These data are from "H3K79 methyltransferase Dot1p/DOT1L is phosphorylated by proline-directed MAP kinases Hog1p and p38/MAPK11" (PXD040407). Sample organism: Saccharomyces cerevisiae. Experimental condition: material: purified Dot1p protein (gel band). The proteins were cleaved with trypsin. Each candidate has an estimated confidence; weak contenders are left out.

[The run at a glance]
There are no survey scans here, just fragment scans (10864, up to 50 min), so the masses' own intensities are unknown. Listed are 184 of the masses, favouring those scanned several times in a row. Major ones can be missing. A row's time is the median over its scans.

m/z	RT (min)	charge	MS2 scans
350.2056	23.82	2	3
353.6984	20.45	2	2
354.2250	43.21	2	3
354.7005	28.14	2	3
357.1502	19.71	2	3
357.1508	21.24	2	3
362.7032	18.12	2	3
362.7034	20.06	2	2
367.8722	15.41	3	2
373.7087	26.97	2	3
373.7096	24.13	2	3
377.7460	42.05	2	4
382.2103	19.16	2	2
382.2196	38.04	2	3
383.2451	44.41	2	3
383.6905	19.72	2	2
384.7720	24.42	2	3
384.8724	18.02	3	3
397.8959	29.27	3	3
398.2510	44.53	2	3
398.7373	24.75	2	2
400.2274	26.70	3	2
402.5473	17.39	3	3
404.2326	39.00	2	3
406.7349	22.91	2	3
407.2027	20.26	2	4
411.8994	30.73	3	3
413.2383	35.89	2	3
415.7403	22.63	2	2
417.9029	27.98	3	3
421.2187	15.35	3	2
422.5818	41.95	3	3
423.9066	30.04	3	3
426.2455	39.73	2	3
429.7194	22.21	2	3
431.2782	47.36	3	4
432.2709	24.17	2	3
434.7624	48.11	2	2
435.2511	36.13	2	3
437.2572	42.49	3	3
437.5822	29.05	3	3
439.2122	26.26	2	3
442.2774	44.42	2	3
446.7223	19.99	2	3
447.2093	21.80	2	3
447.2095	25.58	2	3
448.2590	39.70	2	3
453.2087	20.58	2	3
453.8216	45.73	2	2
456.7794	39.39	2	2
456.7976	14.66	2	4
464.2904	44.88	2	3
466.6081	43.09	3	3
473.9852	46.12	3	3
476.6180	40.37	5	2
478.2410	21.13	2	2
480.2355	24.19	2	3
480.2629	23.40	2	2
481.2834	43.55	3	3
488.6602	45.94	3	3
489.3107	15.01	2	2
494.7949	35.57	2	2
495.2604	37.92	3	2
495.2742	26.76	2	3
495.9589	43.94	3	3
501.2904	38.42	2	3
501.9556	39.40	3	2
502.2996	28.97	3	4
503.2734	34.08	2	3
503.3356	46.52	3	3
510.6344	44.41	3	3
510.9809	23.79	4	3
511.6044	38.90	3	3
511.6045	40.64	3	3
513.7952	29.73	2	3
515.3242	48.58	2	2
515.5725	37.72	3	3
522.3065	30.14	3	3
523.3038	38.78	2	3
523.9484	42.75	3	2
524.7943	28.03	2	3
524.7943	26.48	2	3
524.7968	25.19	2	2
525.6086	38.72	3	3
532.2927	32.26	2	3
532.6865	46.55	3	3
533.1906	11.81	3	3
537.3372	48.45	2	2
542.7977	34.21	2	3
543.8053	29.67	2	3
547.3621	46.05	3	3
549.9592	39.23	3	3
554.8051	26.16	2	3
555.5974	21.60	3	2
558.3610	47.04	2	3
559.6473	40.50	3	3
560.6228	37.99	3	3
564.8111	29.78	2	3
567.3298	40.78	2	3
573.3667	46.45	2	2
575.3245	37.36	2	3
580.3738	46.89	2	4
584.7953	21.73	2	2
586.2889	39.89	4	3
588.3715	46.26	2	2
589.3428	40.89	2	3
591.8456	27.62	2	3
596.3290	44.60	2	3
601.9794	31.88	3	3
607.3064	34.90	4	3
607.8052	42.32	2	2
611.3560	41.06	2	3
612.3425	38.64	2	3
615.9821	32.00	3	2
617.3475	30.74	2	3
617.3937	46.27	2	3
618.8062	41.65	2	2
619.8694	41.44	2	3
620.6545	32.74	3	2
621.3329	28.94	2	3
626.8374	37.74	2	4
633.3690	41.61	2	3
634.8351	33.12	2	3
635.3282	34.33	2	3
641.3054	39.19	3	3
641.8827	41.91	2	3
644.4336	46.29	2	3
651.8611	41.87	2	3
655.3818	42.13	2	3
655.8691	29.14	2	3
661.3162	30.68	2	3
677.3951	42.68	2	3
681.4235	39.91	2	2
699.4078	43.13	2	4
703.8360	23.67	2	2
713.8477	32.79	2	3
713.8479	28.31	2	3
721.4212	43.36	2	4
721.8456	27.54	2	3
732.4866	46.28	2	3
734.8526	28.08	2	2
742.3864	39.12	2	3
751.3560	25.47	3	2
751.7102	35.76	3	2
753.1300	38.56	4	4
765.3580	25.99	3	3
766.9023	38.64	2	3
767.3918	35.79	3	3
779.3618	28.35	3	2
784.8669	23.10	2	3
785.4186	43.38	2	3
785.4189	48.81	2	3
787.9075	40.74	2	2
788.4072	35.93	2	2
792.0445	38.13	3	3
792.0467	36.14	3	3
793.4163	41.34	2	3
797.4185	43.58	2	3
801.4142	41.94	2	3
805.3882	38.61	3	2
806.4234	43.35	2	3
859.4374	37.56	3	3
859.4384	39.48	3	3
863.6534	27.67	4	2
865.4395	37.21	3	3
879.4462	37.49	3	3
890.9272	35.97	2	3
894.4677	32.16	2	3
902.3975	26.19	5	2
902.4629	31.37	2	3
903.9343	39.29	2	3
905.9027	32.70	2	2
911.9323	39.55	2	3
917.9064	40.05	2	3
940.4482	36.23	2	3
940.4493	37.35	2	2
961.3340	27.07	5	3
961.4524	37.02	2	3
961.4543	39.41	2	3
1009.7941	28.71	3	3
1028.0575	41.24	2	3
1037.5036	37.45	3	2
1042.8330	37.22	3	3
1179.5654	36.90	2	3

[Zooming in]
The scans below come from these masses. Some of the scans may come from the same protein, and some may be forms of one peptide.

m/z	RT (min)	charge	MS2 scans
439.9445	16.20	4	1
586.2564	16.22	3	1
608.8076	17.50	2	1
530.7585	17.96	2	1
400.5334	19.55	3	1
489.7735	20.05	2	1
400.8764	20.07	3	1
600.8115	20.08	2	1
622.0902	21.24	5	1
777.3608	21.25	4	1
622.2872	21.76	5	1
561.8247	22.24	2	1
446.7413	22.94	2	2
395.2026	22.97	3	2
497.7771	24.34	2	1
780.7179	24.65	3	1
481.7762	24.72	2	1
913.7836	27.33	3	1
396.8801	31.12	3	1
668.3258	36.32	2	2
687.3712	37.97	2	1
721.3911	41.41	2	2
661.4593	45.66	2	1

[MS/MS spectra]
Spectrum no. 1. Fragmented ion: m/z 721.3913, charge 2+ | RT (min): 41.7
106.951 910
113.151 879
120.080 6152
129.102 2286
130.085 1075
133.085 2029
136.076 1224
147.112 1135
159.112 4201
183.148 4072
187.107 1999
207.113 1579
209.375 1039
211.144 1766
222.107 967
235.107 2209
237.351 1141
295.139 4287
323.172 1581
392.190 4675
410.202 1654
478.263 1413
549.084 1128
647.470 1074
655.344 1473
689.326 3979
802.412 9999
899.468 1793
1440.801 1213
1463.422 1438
Match: no peptide assigned

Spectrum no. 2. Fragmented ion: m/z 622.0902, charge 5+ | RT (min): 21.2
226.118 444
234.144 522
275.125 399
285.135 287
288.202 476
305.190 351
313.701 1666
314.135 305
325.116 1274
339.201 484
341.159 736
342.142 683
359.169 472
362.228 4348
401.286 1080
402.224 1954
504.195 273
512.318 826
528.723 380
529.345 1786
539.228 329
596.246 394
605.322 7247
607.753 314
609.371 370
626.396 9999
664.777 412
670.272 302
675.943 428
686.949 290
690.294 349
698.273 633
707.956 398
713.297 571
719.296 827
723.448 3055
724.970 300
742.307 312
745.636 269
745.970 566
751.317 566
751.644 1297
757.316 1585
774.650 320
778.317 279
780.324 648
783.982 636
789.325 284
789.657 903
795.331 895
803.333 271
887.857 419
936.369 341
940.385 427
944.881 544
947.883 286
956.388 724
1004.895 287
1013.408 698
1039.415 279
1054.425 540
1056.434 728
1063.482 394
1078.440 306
Match: NPFHGHHNDHHHDRENSSNNPPQLIR - good, 90%
Ion assignments:
m/z 288.202: y2
m/z 401.286: y3
m/z 529.345: y4
m/z 626.396: y5
m/z 313.701: y5++
m/z 723.448: y6
m/z 362.228: y6++
m/z 359.169: b3
m/z 1056.434: b9
m/z 528.723: b9++
m/z 690.294: b17+++
m/z 1078.440: b18++
m/z 719.296: b18+++
m/z 757.316: b19+++
m/z 795.331: b20+++
m/z 512.318: y4-NH3
m/z 609.371: y5-NH3
m/z 305.190: y5-NH3++
m/z 341.159: b3-H2O
m/z 342.142: b3-NH3
m/z 1039.415: b9-NH3
m/z 226.118: PQ internal
m/z 275.125: HH internal
m/z 285.135: FH internal
m/z 339.201: PQL internal
m/z 504.195: HHND internal

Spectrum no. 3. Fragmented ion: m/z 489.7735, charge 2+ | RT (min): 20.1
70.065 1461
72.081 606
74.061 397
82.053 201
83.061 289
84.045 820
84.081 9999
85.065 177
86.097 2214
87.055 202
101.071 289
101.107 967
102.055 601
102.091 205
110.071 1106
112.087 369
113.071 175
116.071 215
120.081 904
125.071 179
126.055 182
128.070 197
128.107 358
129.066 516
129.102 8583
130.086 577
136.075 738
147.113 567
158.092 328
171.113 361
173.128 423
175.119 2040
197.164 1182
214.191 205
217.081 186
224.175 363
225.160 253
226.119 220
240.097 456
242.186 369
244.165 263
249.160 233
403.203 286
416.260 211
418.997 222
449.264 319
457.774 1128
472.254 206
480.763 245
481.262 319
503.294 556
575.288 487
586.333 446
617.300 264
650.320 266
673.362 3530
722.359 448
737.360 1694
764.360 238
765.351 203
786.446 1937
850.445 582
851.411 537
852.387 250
Match: KLSM[+15.9949]SQLR - firm, 99%
Ion assignments:
m/z 175.119: y1
m/z 416.260: y3
m/z 503.294: y4
m/z 737.360: y6
m/z 850.445: y7
m/z 242.186: b2
m/z 158.092: y1-NH3
m/z 586.333: y5-CH4SO
m/z 673.362: y6-CH4SO
m/z 786.446: y7-CH4SO
m/z 224.175: b2-H2O
m/z 225.160: b2-NH3
m/z 101.107: a1
m/z 214.191: a2
m/z 457.774: parent-CH4SO++
m/z 480.763: parent-H2O++
m/z 481.262: parent-NH3++
m/z 84.045: Imm-Q-NH3
m/z 84.081: Imm-K-NH3
m/z 86.097: Imm-L/I
m/z 101.071: Imm-Q
m/z 112.087: Imm-R-NH3

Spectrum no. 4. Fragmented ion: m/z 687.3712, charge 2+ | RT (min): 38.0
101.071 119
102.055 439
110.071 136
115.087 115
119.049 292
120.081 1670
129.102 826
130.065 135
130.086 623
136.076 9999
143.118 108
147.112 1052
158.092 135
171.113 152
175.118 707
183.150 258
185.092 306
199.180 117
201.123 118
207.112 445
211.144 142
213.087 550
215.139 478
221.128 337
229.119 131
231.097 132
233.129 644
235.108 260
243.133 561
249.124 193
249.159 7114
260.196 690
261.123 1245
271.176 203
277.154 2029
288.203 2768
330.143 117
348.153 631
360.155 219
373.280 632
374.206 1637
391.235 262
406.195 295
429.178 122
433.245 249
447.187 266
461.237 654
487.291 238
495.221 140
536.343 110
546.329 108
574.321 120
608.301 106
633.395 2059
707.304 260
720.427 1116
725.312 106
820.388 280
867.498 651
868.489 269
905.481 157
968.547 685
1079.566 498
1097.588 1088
Match: YLETFSPYLLK - firm, 99%
Ion assignments:
m/z 147.112: y1
m/z 260.196: y2
m/z 373.280: y3
m/z 536.343: y4
m/z 633.395: y5
m/z 720.427: y6
m/z 867.498: y7
m/z 968.547: y8
m/z 1097.588: y9
m/z 277.154: b2
m/z 406.195: b3
m/z 129.102: y1-H2O
m/z 130.086: y1-NH3
m/z 1079.566: y9-H2O
m/z 820.388: b7-H2O
m/z 249.159: a2
m/z 185.092: SP internal
m/z 207.112: FS-CO internal
m/z 213.087: ET-H2O internal
m/z 215.139: LE-CO internal
m/z 221.128: TF-CO internal
m/z 231.097: ET internal
m/z 233.129: PY-CO internal
m/z 235.108: FS internal
m/z 243.133: LE internal
m/z 249.124: TF internal
m/z 261.123: PY internal
m/z 330.143: SPY-H2O internal
m/z 348.153: SPY internal
m/z 374.206: PYL internal
m/z 461.237: SPYL internal
m/z 487.291: PYLL internal
m/z 495.221: FSPY internal
m/z 102.055: Imm-E
m/z 120.081: Imm-F
m/z 136.076: Imm-Y

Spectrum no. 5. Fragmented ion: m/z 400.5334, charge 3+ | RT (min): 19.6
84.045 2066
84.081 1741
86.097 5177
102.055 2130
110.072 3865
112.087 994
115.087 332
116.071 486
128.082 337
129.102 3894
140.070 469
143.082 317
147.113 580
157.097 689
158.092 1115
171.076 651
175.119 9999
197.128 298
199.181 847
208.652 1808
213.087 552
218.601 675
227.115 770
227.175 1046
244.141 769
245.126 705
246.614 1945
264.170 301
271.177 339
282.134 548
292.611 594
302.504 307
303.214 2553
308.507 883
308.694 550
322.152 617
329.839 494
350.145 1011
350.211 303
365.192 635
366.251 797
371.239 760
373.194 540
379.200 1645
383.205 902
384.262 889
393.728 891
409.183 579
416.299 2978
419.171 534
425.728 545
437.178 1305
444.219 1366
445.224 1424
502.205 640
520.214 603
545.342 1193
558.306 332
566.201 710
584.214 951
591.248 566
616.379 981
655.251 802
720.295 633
Match: [-17.0265]-QTHSM[+15.9949]AELKR - firm, 99%
Ion assignments:
m/z 175.119: y1
m/z 303.214: y2
m/z 416.299: y3
m/z 208.652: y3++
m/z 545.342: y4
m/z 616.379: y5
m/z 308.694: y5++
m/z 425.728: y7++
m/z 329.839: y8+++
m/z 213.087: b2
m/z 350.145: b3
m/z 437.178: b4
m/z 584.214: b5
m/z 292.611: b5++
m/z 655.251: b6
m/z 158.092: y1-NH3
m/z 264.170: y4-H2O++
m/z 393.728: y7-CH4SO++
m/z 419.171: b4-H2O
m/z 520.214: b5-CH4SO
m/z 566.201: b5-H2O
m/z 591.248: b6-CH4SO
m/z 720.295: b7-CH4SO
m/z 84.045: a1
m/z 322.152: a3
m/z 409.183: a4
m/z 379.200: parent-CH4SO+++
m/z 84.081: Imm-K-NH3
m/z 86.097: Imm-L/I
m/z 102.055: Imm-E
m/z 110.072: Imm-H
m/z 112.087: Imm-R-NH3

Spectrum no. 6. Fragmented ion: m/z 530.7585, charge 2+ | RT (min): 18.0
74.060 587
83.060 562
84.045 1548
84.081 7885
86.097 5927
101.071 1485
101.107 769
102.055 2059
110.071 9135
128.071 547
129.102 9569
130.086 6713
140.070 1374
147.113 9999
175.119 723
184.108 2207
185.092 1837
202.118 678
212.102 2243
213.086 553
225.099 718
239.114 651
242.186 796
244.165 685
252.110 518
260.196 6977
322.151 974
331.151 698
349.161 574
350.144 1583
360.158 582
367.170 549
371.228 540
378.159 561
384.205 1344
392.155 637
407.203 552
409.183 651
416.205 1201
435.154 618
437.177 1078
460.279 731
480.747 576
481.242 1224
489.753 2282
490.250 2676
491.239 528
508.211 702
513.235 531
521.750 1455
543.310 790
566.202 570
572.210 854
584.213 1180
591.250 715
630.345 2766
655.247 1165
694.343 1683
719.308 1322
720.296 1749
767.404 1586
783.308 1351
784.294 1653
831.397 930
Match: QTHSM[+15.9949]AELK - firm, 99%
Ion assignments:
m/z 147.113: y1
m/z 260.196: y2
m/z 460.279: y4
m/z 694.343: y6
m/z 831.397: y7
m/z 416.205: y7++
m/z 367.170: b3
m/z 129.102: y1-H2O
m/z 130.086: y1-NH3
m/z 242.186: y2-H2O
m/z 371.228: y3-H2O
m/z 543.310: y5-CH4SO
m/z 630.345: y6-CH4SO
m/z 767.404: y7-CH4SO
m/z 384.205: y7-CH4SO++
m/z 407.203: y7-H2O++
m/z 212.102: b2-H2O
m/z 213.086: b2-NH3
m/z 349.161: b3-H2O
m/z 350.144: b3-NH3
m/z 437.177: b4-NH3
m/z 584.213: b5-NH3
m/z 655.247: b6-NH3
m/z 783.308: b7-H2O
m/z 784.294: b7-NH3
m/z 392.155: b7-H2O++
m/z 101.071: a1
m/z 202.118: a2
m/z 521.750: parent-H2O++
m/z 225.099: HS internal
m/z 239.114: TH internal
m/z 435.154: SM[+15.9949]AE internal
m/z 74.060: Imm-T
m/z 84.045: Imm-E-H2O
m/z 84.081: Imm-K-NH3
m/z 86.097: Imm-L/I
m/z 101.107: Imm-K
m/z 102.055: Imm-E
m/z 110.071: Imm-H

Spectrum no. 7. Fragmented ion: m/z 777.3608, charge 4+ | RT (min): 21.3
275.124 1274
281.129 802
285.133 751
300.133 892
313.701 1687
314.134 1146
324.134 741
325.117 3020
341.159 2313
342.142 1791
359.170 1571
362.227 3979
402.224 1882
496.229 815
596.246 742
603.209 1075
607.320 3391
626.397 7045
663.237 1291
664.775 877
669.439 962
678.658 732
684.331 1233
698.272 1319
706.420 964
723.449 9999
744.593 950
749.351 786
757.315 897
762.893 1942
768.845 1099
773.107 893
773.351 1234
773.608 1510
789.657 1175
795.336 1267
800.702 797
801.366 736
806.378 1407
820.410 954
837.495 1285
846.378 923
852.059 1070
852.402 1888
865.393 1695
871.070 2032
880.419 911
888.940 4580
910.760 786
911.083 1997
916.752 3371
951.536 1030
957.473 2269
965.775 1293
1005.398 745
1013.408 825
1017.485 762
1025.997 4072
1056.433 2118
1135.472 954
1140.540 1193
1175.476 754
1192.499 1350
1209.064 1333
Same neutral mass as scan 2, at another charge and at about the same time. Shared peaks include scan 2's b3, b9, b19+++, b20+++, y5, y5++, y6 and y6++.
Match: NPFHGHHNDHHHDRENSSNNPPQLIR - firm, 99%
Ion assignments:
m/z 626.397: y5
m/z 313.701: y5++
m/z 723.449: y6
m/z 362.227: y6++
m/z 837.495: y7
m/z 951.536: y8
m/z 762.893: y13++
m/z 820.410: y14++
m/z 888.940: y15++
m/z 957.473: y16++
m/z 1025.997: y17++
m/z 684.331: y17+++
m/z 1140.540: y19++
m/z 1209.064: y20++
m/z 806.378: y20+++
m/z 852.059: y21+++
m/z 871.070: y22+++
m/z 916.752: y23+++
m/z 965.775: y24+++
m/z 359.170: b3
m/z 496.229: b4
m/z 1056.433: b9
m/z 1135.472: b19++
m/z 757.315: b19+++
m/z 1192.499: b20++
m/z 795.336: b20+++
m/z 706.420: y6-NH3
m/z 880.419: y15-NH3++
m/z 1017.485: y17-NH3++
m/z 341.159: b3-H2O
m/z 342.142: b3-NH3
m/z 1175.476: b10-H2O
m/z 773.107: parent-NH3++++
m/z 275.124: HH internal
m/z 285.133: FH internal
m/z 773.351: parent-NH3++++ M+1
m/z 773.608: parent-NH3++++ M+2

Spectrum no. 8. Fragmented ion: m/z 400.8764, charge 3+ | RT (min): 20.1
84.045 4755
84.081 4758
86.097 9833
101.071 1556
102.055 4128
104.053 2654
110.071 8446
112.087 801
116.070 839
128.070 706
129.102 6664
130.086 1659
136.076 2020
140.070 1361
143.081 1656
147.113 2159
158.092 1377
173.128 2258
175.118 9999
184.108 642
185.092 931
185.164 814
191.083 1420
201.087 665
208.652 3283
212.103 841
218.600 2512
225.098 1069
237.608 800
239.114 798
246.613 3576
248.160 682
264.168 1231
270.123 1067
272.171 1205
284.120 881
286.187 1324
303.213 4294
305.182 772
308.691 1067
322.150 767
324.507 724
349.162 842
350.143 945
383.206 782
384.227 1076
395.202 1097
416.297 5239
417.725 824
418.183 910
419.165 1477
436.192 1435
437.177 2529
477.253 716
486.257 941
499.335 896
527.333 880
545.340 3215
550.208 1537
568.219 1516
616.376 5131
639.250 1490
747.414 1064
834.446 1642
Compared with scan 5, the neutral mass is about 1.03 Da heavier. Shared peaks include scan 5's y1, y2, y3, y3++, y4, y5 and y5++.
Match: QTHSMAELKR - firm, 99%
Ion assignments:
m/z 175.118: y1
m/z 303.213: y2
m/z 416.297: y3
m/z 208.652: y3++
m/z 545.340: y4
m/z 616.376: y5
m/z 308.691: y5++
m/z 747.414: y6
m/z 834.446: y7
m/z 417.725: y7++
m/z 486.257: y8++
m/z 324.507: y8+++
m/z 158.092: y1-NH3
m/z 286.187: y2-NH3
m/z 527.333: y4-H2O
m/z 264.168: y4-H2O++
m/z 477.253: y8-H2O++
m/z 212.103: b2-H2O
m/z 349.162: b3-H2O
m/z 350.143: b3-NH3
m/z 436.192: b4-H2O
m/z 437.177: b4-NH3
m/z 218.600: b4-H2O++
m/z 568.219: b5-NH3
m/z 284.120: b5-H2O++
m/z 639.250: b6-NH3
m/z 101.071: a1
m/z 395.202: parent-NH3+++
m/z 201.087: AE internal
m/z 225.098: HS internal
m/z 239.114: TH internal
m/z 84.045: Imm-E-H2O
m/z 84.081: Imm-K-NH3
m/z 86.097: Imm-L/I
m/z 102.055: Imm-E
m/z 104.053: Imm-M
m/z 110.071: Imm-H
m/z 112.087: Imm-R-NH3

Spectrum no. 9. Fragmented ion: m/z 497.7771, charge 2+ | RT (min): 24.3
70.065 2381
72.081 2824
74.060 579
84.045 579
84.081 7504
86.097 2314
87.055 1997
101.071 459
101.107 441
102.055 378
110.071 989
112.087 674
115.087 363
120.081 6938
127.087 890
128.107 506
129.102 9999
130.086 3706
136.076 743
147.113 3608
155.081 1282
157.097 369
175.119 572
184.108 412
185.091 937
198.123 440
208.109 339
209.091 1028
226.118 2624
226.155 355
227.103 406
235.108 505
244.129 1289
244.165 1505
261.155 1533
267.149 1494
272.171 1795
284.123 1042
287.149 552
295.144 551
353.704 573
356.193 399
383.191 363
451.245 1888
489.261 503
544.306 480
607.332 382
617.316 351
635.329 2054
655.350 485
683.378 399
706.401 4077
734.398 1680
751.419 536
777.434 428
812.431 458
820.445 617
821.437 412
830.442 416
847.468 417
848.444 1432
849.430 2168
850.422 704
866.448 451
Match: FFRPSVNK - firm, 99%
Ion assignments:
m/z 147.113: y1
m/z 261.155: y2
m/z 544.306: y5
m/z 295.144: b2
m/z 451.245: b3
m/z 635.329: b5
m/z 734.398: b6
m/z 848.444: b7
m/z 129.102: y1-H2O
m/z 130.086: y1-NH3
m/z 244.129: y2-NH3
m/z 683.378: y6-NH3
m/z 617.316: b5-H2O
m/z 267.149: a2
m/z 607.332: a5
m/z 706.401: a6
m/z 820.445: a7
m/z 489.261: parent-NH3++
m/z 70.065: Imm-P
m/z 72.081: Imm-V
m/z 84.081: Imm-K-NH3
m/z 87.055: Imm-N
m/z 101.107: Imm-K
m/z 112.087: Imm-R-NH3
m/z 120.081: Imm-F

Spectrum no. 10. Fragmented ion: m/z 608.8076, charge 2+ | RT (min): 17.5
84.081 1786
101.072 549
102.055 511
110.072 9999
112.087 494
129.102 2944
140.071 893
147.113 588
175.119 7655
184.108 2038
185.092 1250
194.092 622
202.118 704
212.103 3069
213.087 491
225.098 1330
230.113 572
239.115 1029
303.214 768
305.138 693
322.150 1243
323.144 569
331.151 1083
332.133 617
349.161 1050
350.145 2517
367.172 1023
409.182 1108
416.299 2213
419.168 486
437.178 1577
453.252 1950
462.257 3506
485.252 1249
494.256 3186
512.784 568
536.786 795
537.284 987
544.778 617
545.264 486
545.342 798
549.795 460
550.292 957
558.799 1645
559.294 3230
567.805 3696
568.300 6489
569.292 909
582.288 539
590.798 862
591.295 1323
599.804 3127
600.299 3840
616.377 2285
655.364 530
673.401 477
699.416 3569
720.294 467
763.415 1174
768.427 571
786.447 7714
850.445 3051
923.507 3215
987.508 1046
Against scan 8, the neutral mass is about 15.99 Da heavier. Recurring here: that scan's y1, y2, y3, y4 and y5. Moved by the same mass, divided by the ion's charge: scan 8's y6 to 763.415, y7 to 850.445, y8++ to 494.256.
Match: QTHSM[+15.9949]AELKR - firm, 99%
Ion assignments:
m/z 175.119: y1
m/z 303.214: y2
m/z 416.299: y3
m/z 545.342: y4
m/z 616.377: y5
m/z 763.415: y6
m/z 850.445: y7
m/z 987.508: y8
m/z 494.256: y8++
m/z 544.778: y9++
m/z 230.113: b2
m/z 367.172: b3
m/z 699.416: y6-CH4SO
m/z 786.447: y7-CH4SO
m/z 923.507: y8-CH4SO
m/z 462.257: y8-CH4SO++
m/z 485.252: y8-H2O++
m/z 512.784: y9-CH4SO++
m/z 212.103: b2-H2O
m/z 213.087: b2-NH3
m/z 349.161: b3-H2O
m/z 350.145: b3-NH3
m/z 437.178: b4-NH3
m/z 101.072: a1
m/z 202.118: a2
m/z 599.804: parent-H2O++
m/z 600.299: parent-NH3++
m/z 225.098: HS internal
m/z 239.115: TH internal
m/z 84.081: Imm-K-NH3
m/z 102.055: Imm-E
m/z 110.072: Imm-H
m/z 112.087: Imm-R-NH3

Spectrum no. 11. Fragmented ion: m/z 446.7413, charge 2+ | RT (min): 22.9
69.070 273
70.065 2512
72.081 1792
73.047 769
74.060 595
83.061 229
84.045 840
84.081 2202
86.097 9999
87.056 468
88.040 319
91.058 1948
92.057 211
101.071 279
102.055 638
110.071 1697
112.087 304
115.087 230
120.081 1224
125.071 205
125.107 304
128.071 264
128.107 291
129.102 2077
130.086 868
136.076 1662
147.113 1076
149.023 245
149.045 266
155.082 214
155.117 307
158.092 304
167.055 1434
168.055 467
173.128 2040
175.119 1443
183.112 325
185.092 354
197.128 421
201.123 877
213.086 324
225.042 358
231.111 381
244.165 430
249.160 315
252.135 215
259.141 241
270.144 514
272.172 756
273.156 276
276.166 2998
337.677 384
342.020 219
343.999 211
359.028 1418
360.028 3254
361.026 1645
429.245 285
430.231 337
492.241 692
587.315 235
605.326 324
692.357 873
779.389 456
Match: LSSITDTR - firm, 99%
Ion assignments:
m/z 175.119: y1
m/z 276.166: y2
m/z 492.241: y4
m/z 605.326: y5
m/z 692.357: y6
m/z 779.389: y7
m/z 201.123: b2
m/z 158.092: y1-NH3
m/z 259.141: y2-NH3
m/z 587.315: y5-H2O
m/z 337.677: y6-H2O++
m/z 183.112: b2-H2O
m/z 270.144: b3-H2O
m/z 173.128: a2
m/z 74.060: Imm-T
m/z 86.097: Imm-L/I
m/z 88.040: Imm-D
m/z 112.087: Imm-R-NH3

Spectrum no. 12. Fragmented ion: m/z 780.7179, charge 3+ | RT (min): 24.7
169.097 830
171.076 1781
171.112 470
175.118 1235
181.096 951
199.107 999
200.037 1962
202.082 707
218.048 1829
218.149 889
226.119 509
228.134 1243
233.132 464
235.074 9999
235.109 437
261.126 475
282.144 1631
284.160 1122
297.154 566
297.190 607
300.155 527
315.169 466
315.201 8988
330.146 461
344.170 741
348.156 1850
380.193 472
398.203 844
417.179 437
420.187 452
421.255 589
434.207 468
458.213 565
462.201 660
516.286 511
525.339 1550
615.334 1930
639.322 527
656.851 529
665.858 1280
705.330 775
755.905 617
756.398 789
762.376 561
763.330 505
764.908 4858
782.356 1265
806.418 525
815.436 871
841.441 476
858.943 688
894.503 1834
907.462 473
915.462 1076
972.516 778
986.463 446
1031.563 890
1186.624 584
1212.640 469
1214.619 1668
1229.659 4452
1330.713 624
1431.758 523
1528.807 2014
Match: no peptide assigned

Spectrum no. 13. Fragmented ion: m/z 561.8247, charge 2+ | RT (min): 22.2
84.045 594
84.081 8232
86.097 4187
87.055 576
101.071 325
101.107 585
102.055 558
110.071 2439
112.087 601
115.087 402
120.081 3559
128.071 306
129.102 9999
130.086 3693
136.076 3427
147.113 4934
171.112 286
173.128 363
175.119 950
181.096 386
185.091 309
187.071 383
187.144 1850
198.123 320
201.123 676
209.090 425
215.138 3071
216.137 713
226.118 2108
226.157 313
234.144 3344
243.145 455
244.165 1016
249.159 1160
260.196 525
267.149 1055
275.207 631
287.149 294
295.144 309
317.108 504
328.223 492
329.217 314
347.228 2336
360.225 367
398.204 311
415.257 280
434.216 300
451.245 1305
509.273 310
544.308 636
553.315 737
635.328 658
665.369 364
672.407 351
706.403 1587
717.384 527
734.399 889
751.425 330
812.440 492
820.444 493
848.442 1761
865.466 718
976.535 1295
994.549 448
Relative to scan 9, the neutral mass is about 128.10 Da heavier. The peaks in common include scan 9's b2, b3, b5, b6, b7 and y1. Shifted by that mass: that scan's y5 to 672.407 (y6 here).
Match: FFRPSVNKK - good, 85%
Ion assignments:
m/z 147.113: y1
m/z 275.207: y2
m/z 672.407: y6
m/z 295.144: b2
m/z 451.245: b3
m/z 635.328: b5
m/z 734.399: b6
m/z 848.442: b7
m/z 976.535: b8
m/z 129.102: y1-H2O
m/z 130.086: y1-NH3
m/z 434.216: b3-NH3
m/z 267.149: a2
m/z 706.403: a6
m/z 820.444: a7
m/z 553.315: parent-NH3++
m/z 398.204: PSVN internal
m/z 84.081: Imm-K-NH3
m/z 87.055: Imm-N
m/z 101.107: Imm-K
m/z 112.087: Imm-R-NH3
m/z 120.081: Imm-F

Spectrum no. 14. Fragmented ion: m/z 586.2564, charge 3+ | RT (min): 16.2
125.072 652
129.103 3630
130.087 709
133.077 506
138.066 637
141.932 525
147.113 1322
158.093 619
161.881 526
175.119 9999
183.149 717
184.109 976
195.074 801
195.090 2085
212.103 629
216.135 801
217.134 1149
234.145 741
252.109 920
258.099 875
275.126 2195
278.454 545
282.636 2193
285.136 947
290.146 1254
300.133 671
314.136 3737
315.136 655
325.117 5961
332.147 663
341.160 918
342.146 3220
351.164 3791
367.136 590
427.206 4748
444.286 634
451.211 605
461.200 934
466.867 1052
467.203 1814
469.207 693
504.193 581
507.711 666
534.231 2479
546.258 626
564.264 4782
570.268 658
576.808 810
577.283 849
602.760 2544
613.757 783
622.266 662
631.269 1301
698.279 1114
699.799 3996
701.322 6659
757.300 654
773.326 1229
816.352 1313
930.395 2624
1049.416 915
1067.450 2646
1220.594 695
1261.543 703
Compared with scan 7, the neutral mass is about 1349.67 Da lighter. Moved by the same mass, divided by the ion's charge: that scan's y16++ to 282.636 (y4++ here), y17++ to 351.164 (y5++ here), y20++ to 534.231 (y8++ here), y23+++ to 466.867 (y11+++ here).
Match: NPFHGHHNDHHHDR - firm, 99%
Ion assignments:
m/z 175.119: y1
m/z 290.146: y2
m/z 427.206: y3
m/z 564.264: y4
m/z 282.636: y4++
m/z 701.322: y5
m/z 351.164: y5++
m/z 816.352: y6
m/z 930.395: y7
m/z 1067.450: y8
m/z 534.231: y8++
m/z 602.760: y9++
m/z 1261.543: y10
m/z 631.269: y10++
m/z 699.799: y11++
m/z 466.867: y11+++
m/z 212.103: b2
m/z 158.093: y1-NH3
m/z 546.258: y4-H2O
m/z 622.266: y10-H2O++
m/z 195.074: b2-NH3
m/z 341.160: b3-H2O
m/z 342.146: b3-NH3
m/z 184.109: a2
m/z 195.090: HG internal
m/z 252.109: HN internal
m/z 275.126: HH internal
m/z 285.136: FH internal
m/z 332.147: HGH internal
m/z 367.136: HND internal
m/z 469.207: HGHH internal
m/z 504.193: HHND internal

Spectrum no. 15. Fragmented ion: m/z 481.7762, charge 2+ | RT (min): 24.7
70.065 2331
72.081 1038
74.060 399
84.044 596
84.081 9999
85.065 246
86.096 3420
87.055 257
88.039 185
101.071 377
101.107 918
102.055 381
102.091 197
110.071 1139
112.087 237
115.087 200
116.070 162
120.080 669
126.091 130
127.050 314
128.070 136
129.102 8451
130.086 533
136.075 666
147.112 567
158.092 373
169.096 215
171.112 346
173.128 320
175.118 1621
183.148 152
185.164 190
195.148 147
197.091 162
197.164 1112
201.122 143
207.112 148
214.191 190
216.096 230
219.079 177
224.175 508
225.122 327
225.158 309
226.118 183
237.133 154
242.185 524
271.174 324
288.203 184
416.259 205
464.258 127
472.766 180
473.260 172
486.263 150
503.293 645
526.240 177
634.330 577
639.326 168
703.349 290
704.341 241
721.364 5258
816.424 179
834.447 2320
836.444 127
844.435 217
Against scan 3, this peptide measures about 15.99 Da lighter. Recurring here: that scan's b2, y1, y3 and y4. Shifted by that mass: scan 3's y6 to 721.364, y7 to 834.447.
Match: KLSMSQLR - firm, 99%
Ion assignments:
m/z 175.118: y1
m/z 288.203: y2
m/z 416.259: y3
m/z 503.293: y4
m/z 634.330: y5
m/z 721.364: y6
m/z 834.447: y7
m/z 242.185: b2
m/z 158.092: y1-NH3
m/z 271.174: y2-NH3
m/z 486.263: y4-NH3
m/z 703.349: y6-H2O
m/z 704.341: y6-NH3
m/z 224.175: b2-H2O
m/z 225.158: b2-NH3
m/z 101.107: a1
m/z 214.191: a2
m/z 472.766: parent-H2O++
m/z 473.260: parent-NH3++
m/z 84.044: Imm-Q-NH3
m/z 84.081: Imm-K-NH3
m/z 86.096: Imm-L/I
m/z 101.071: Imm-Q
m/z 112.087: Imm-R-NH3

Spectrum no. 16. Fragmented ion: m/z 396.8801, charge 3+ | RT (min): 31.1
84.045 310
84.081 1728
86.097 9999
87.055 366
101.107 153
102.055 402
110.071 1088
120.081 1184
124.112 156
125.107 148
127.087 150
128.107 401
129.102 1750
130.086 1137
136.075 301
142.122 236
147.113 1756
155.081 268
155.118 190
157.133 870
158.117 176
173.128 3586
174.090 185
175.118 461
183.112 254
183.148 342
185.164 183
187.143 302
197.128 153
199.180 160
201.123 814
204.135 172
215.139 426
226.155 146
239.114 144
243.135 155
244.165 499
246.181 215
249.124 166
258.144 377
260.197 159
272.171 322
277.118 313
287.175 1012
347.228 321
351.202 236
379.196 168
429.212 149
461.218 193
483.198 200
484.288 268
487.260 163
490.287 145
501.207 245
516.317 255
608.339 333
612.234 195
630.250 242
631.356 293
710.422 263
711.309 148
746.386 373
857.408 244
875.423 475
Match: LSLEDFHTVK - firm, 99%
Ion assignments:
m/z 147.113: y1
m/z 246.181: y2
m/z 347.228: y3
m/z 484.288: y4
m/z 631.356: y5
m/z 746.386: y6
m/z 875.423: y7
m/z 201.123: b2
m/z 129.102: y1-H2O
m/z 130.086: y1-NH3
m/z 857.408: y7-H2O
m/z 429.212: y7-H2O++
m/z 183.112: b2-H2O
m/z 173.128: a2
m/z 215.139: LE-CO internal
m/z 239.114: HT internal
m/z 243.135: LE internal
m/z 501.207: DFHT internal
m/z 84.045: Imm-E-H2O
m/z 84.081: Imm-K-NH3
m/z 86.097: Imm-L/I
m/z 101.107: Imm-K
m/z 102.055: Imm-E
m/z 110.071: Imm-H
m/z 120.081: Imm-F

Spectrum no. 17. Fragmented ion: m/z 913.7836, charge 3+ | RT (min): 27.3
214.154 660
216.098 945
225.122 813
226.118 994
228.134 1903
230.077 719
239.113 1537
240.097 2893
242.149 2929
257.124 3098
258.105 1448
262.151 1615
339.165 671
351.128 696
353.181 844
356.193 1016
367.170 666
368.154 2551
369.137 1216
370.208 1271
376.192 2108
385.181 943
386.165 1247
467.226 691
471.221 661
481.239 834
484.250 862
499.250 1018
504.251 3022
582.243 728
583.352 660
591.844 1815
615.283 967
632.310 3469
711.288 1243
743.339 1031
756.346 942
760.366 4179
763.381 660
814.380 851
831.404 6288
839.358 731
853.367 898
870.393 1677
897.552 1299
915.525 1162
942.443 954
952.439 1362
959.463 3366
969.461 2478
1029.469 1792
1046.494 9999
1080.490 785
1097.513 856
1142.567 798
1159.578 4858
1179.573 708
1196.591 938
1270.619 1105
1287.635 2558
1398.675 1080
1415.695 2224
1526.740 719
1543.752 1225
Match: LQQEQENVQVQQQLSQAQQQNSR - firm, 99%
Ion assignments:
m/z 262.151: y2
m/z 376.192: y3
m/z 504.251: y4
m/z 632.310: y5
m/z 760.366: y6
m/z 831.404: y7
m/z 959.463: y8
m/z 1046.494: y9
m/z 1159.578: y10
m/z 1287.635: y11
m/z 1415.695: y12
m/z 1543.752: y13
m/z 242.149: b2
m/z 370.208: b3
m/z 499.250: b4
m/z 756.346: b6
m/z 870.393: b7
m/z 969.461: b8
m/z 1097.513: b9
m/z 1196.591: b10
m/z 615.283: y5-NH3
m/z 743.339: y6-NH3
m/z 814.380: y7-NH3
m/z 942.443: y8-NH3
m/z 1029.469: y9-NH3
m/z 1270.619: y11-NH3
m/z 1398.675: y12-NH3
m/z 763.381: y13-H2O++
m/z 225.122: b2-NH3
m/z 353.181: b3-NH3
m/z 481.239: b4-H2O
m/z 853.367: b7-NH3
m/z 952.439: b8-NH3
m/z 1080.490: b9-NH3
m/z 214.154: a2
m/z 216.098: SQ internal
m/z 228.134: VQ internal
m/z 240.097: QE-H2O internal
m/z 257.124: QQ internal
m/z 258.105: QE internal
m/z 356.193: QVQ internal
m/z 368.154: QQE-H2O internal
m/z 385.181: QQQ internal
m/z 386.165: QQE internal
m/z 471.221: QENV internal
m/z 484.250: QVQQ internal

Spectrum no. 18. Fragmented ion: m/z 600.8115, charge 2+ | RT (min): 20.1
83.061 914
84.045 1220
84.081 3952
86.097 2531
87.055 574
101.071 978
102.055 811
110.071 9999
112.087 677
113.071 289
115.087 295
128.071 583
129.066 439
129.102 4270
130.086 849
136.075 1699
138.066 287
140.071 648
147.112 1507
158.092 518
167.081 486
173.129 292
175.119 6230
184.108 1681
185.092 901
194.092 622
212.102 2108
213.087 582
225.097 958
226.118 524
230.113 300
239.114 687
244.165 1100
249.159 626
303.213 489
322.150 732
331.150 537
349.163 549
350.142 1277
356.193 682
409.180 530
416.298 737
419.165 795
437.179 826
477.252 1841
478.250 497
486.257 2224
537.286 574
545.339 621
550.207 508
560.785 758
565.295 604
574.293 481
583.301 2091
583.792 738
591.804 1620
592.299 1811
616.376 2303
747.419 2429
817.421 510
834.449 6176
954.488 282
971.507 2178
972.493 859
Same neutral mass as scan 8, at another charge and at about the same time. Shared peaks include that scan's y1, y2, y3, y4, y5, y6, y7 and y8++.
Match: QTHSMAELKR - firm, 99%
Ion assignments:
m/z 175.119: y1
m/z 303.213: y2
m/z 416.298: y3
m/z 545.339: y4
m/z 616.376: y5
m/z 747.419: y6
m/z 834.449: y7
m/z 971.507: y8
m/z 486.257: y8++
m/z 230.113: b2
m/z 158.092: y1-NH3
m/z 817.421: y7-NH3
m/z 954.488: y8-NH3
m/z 477.252: y8-H2O++
m/z 212.102: b2-H2O
m/z 213.087: b2-NH3
m/z 349.163: b3-H2O
m/z 350.142: b3-NH3
m/z 437.179: b4-NH3
m/z 101.071: a1
m/z 591.804: parent-H2O++
m/z 592.299: parent-NH3++
m/z 225.097: HS internal
m/z 239.114: TH internal
m/z 84.045: Imm-E-H2O
m/z 84.081: Imm-K-NH3
m/z 86.097: Imm-L/I
m/z 102.055: Imm-E
m/z 110.071: Imm-H
m/z 112.087: Imm-R-NH3

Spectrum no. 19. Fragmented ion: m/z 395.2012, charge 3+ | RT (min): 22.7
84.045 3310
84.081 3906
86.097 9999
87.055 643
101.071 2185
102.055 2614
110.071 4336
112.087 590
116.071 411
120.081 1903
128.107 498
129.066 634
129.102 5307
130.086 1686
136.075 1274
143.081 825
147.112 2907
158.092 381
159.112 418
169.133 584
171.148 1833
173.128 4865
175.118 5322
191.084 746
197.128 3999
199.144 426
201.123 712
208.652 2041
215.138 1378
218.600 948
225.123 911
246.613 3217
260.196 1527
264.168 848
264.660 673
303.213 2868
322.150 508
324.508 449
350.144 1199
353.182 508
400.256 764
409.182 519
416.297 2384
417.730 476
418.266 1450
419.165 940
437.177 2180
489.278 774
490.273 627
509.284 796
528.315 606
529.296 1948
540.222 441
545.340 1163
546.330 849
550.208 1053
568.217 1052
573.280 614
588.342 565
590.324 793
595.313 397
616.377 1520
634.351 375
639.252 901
Relative to scan 5, this peptide measures about 16.00 Da lighter. Recurring here: scan 5's b3, b4, y1, y2, y3, y3++, y4 and y5. Shifted by that mass, divided by the ion's charge: that scan's b5 to 568.217, b6 to 639.252, y7++ to 417.730, y8+++ to 324.508.
Match: [-17.0265]-QTHSMAELKR - firm, 99%
Ion assignments:
m/z 175.118: y1
m/z 303.213: y2
m/z 416.297: y3
m/z 208.652: y3++
m/z 545.340: y4
m/z 616.377: y5
m/z 417.730: y7++
m/z 324.508: y8+++
m/z 350.144: b3
m/z 437.177: b4
m/z 568.217: b5
m/z 639.252: b6
m/z 158.092: y1-NH3
m/z 528.315: y4-NH3
m/z 264.168: y4-H2O++
m/z 264.660: y4-NH3++
m/z 419.165: b4-H2O
m/z 550.208: b5-H2O
m/z 84.045: a1
m/z 322.150: a3
m/z 409.182: a4
m/z 540.222: a5
m/z 84.081: Imm-K-NH3
m/z 86.097: Imm-L/I
m/z 101.071: Imm-Q
m/z 102.055: Imm-E
m/z 110.071: Imm-H
m/z 112.087: Imm-R-NH3

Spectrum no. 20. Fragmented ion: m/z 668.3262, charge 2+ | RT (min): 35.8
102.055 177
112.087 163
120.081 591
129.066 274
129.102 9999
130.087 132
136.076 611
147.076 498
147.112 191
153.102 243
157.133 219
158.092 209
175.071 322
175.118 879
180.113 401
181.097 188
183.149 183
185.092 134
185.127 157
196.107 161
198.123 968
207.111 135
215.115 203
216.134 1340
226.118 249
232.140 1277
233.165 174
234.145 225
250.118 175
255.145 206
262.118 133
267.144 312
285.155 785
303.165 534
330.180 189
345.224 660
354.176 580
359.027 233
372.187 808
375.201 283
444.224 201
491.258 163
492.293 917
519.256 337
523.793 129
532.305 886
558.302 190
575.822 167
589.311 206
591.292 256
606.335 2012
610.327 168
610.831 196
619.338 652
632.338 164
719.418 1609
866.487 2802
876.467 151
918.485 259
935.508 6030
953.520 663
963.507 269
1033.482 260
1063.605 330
Match: SSKS[+79.9663]FLNFIGR - firm, 99%
Ion assignments:
m/z 175.118: y1
m/z 232.140: y2
m/z 345.224: y3
m/z 492.293: y4
m/z 606.335: y5
m/z 719.418: y6
m/z 866.487: y7
m/z 1033.482: y8
m/z 175.071: b2
m/z 303.165: b3
m/z 158.092: y1-NH3
m/z 215.115: y2-NH3
m/z 589.311: y5-NH3
m/z 935.508: y8-H3PO4
m/z 1063.605: y9-H3PO4
m/z 532.305: y9-H3PO4++
m/z 575.822: y10-H3PO4++
m/z 285.155: b3-H2O
m/z 372.187: b4-H3PO4
m/z 519.256: b5-H3PO4
m/z 632.338: b6-H3PO4
m/z 147.076: a2
m/z 619.338: parent-H3PO4++
m/z 198.123: SK-H2O internal
m/z 216.134: SK internal
m/z 262.118: NF internal
m/z 375.201: FLN internal
m/z 112.087: Imm-R-NH3
m/z 120.081: Imm-F

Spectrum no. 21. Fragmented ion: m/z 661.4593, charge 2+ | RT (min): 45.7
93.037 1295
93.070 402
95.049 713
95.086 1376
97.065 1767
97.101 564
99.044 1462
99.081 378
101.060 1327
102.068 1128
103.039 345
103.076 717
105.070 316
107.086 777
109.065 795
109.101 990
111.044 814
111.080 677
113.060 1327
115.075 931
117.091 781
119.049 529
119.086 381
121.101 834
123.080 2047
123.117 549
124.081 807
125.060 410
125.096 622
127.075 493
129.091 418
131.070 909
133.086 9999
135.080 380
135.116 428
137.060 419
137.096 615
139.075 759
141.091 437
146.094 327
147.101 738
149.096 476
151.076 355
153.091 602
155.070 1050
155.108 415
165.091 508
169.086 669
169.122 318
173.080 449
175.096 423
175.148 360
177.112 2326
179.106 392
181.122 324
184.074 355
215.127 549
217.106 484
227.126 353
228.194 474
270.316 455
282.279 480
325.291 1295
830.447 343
Match: no peptide assigned

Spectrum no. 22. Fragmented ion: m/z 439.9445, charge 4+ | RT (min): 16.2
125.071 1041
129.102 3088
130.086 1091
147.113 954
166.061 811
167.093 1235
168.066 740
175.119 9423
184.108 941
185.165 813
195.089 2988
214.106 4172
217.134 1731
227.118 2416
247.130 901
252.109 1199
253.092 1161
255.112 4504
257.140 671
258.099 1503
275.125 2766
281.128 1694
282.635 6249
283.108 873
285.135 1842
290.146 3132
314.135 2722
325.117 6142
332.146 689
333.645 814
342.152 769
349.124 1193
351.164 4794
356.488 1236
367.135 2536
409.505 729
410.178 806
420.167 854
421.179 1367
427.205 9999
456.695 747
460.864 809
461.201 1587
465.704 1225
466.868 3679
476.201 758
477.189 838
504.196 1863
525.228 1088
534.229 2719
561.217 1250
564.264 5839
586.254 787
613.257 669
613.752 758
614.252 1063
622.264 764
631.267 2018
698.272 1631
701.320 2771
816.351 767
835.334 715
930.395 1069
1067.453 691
Same neutral mass as scan 14, at another charge and at about the same time. Shared peaks include scan 14's y5, y5++, y6, y7, y8, y8++, y10++ and y11+++.
Match: NPFHGHHNDHHHDR - firm, 99%
Ion assignments:
m/z 175.119: y1
m/z 290.146: y2
m/z 427.205: y3
m/z 214.106: y3++
m/z 564.264: y4
m/z 282.635: y4++
m/z 701.320: y5
m/z 351.164: y5++
m/z 816.351: y6
m/z 930.395: y7
m/z 465.704: y7++
m/z 1067.453: y8
m/z 534.229: y8++
m/z 356.488: y8+++
m/z 631.267: y10++
m/z 421.179: y10+++
m/z 466.868: y11+++
m/z 410.178: y3-NH3
m/z 456.695: y7-H2O++
m/z 525.228: y8-H2O++
m/z 622.264: y10-H2O++
m/z 184.108: a2
m/z 586.254: parent+++
m/z 167.093: HG-CO internal
m/z 195.089: HG internal
m/z 247.130: HH-CO internal
m/z 252.109: HN internal
m/z 253.092: DH internal
m/z 257.140: FH-CO internal
m/z 275.125: HH internal
m/z 285.135: FH internal
m/z 332.146: HGH internal
m/z 367.135: HND internal
m/z 504.196: HHND internal

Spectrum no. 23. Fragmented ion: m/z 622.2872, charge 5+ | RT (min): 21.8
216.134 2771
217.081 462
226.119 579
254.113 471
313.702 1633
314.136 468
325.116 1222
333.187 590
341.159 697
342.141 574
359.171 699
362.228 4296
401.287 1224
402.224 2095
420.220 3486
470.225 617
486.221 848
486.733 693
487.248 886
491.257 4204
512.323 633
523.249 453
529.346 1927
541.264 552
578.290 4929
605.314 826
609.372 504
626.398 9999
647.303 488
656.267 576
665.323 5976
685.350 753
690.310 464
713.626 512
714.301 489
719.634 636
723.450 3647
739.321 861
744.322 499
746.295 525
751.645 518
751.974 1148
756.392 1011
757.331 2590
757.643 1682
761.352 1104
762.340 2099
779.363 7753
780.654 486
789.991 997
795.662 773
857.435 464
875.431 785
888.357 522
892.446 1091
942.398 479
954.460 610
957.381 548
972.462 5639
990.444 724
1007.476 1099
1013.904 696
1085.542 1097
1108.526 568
Match: NPFHGHHN[+0.9840]DHHHDRENSSNNPPQLIR - speculative, 35%; or NPFHGHHNDHHHDREN[+0.9840]SSNNPPQLIR - speculative, 20%; or NPFHGHHNDHHHDRENSSNN[+0.9840]PPQLIR - speculative, 20%; or NPFHGHHNDHHHDRENSSN[+0.9840]NPPQLIR - speculative, 10%
Too few site-determining ions to place the modification firmly.
Ion assignments under the best match:
m/z 401.287: y3
m/z 529.346: y4
m/z 626.398: y5
m/z 313.702: y5++
m/z 723.450: y6
m/z 362.228: y6++
m/z 359.171: b3
m/z 690.310: b6
m/z 942.398: b8
m/z 719.634: b18+++
m/z 757.643: b19+++
m/z 795.662: b20+++
m/z 512.323: y4-NH3
m/z 609.372: y5-NH3
m/z 341.159: b3-H2O
m/z 342.141: b3-NH3

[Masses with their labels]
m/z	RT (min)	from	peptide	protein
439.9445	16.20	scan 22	NPFHGHHNDHHHDR	HRK1
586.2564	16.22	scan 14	NPFHGHHNDHHHDR	HRK1
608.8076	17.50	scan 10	QTHSM[+15.9949]AELKR	HRK1
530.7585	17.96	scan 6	QTHSM[+15.9949]AELK	HRK1
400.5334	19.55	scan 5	[-17.0265]-QTHSM[+15.9949]AELKR	HRK1
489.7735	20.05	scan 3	KLSM[+15.9949]SQLR	HRK1
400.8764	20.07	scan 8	QTHSMAELKR	HRK1
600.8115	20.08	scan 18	QTHSMAELKR	HRK1
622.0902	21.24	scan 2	NPFHGHHNDHHHDRENSSNNPPQLIR	HRK1
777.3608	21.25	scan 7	NPFHGHHNDHHHDRENSSNNPPQLIR	HRK1
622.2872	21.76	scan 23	NPFHGHHN[+0.9840]DHHHDRENSSNNPPQLIR (site uncertain)	HRK1
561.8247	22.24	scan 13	FFRPSVNKK	HRK1
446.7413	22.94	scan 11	LSSITDTR	CBK1
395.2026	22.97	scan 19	[-17.0265]-QTHSMAELKR	HRK1
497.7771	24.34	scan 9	FFRPSVNK	HRK1
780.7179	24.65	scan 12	unassigned	-
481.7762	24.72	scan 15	KLSMSQLR	HRK1
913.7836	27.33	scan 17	LQQEQENVQVQQQLSQAQQQNSR	CBK1
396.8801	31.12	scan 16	LSLEDFHTVK	CBK1
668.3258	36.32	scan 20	SSKS[+79.9663]FLNFIGR	HRK1
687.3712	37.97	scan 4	YLETFSPYLLK	KAP95
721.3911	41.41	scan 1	unassigned	-
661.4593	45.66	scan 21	unassigned	-

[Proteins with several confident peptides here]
- Scans 2, 3, 5, 6, 7, 8, 9, 10, 13, 14, 15, 18, 19, 20, 22 and 23: 8 peptides of Serine/threonine-protein kinase HRK1 (HRK1, Q08732). These scans cover residues 8-44 and 119-144 of its 759 residues.
- Scans 11, 16 and 17: 3 peptides of Serine/threonine-protein kinase CBK1 (CBK1, P53894). These scans cover residues 191-213, 347-356 and 691-698 of its 756 residues.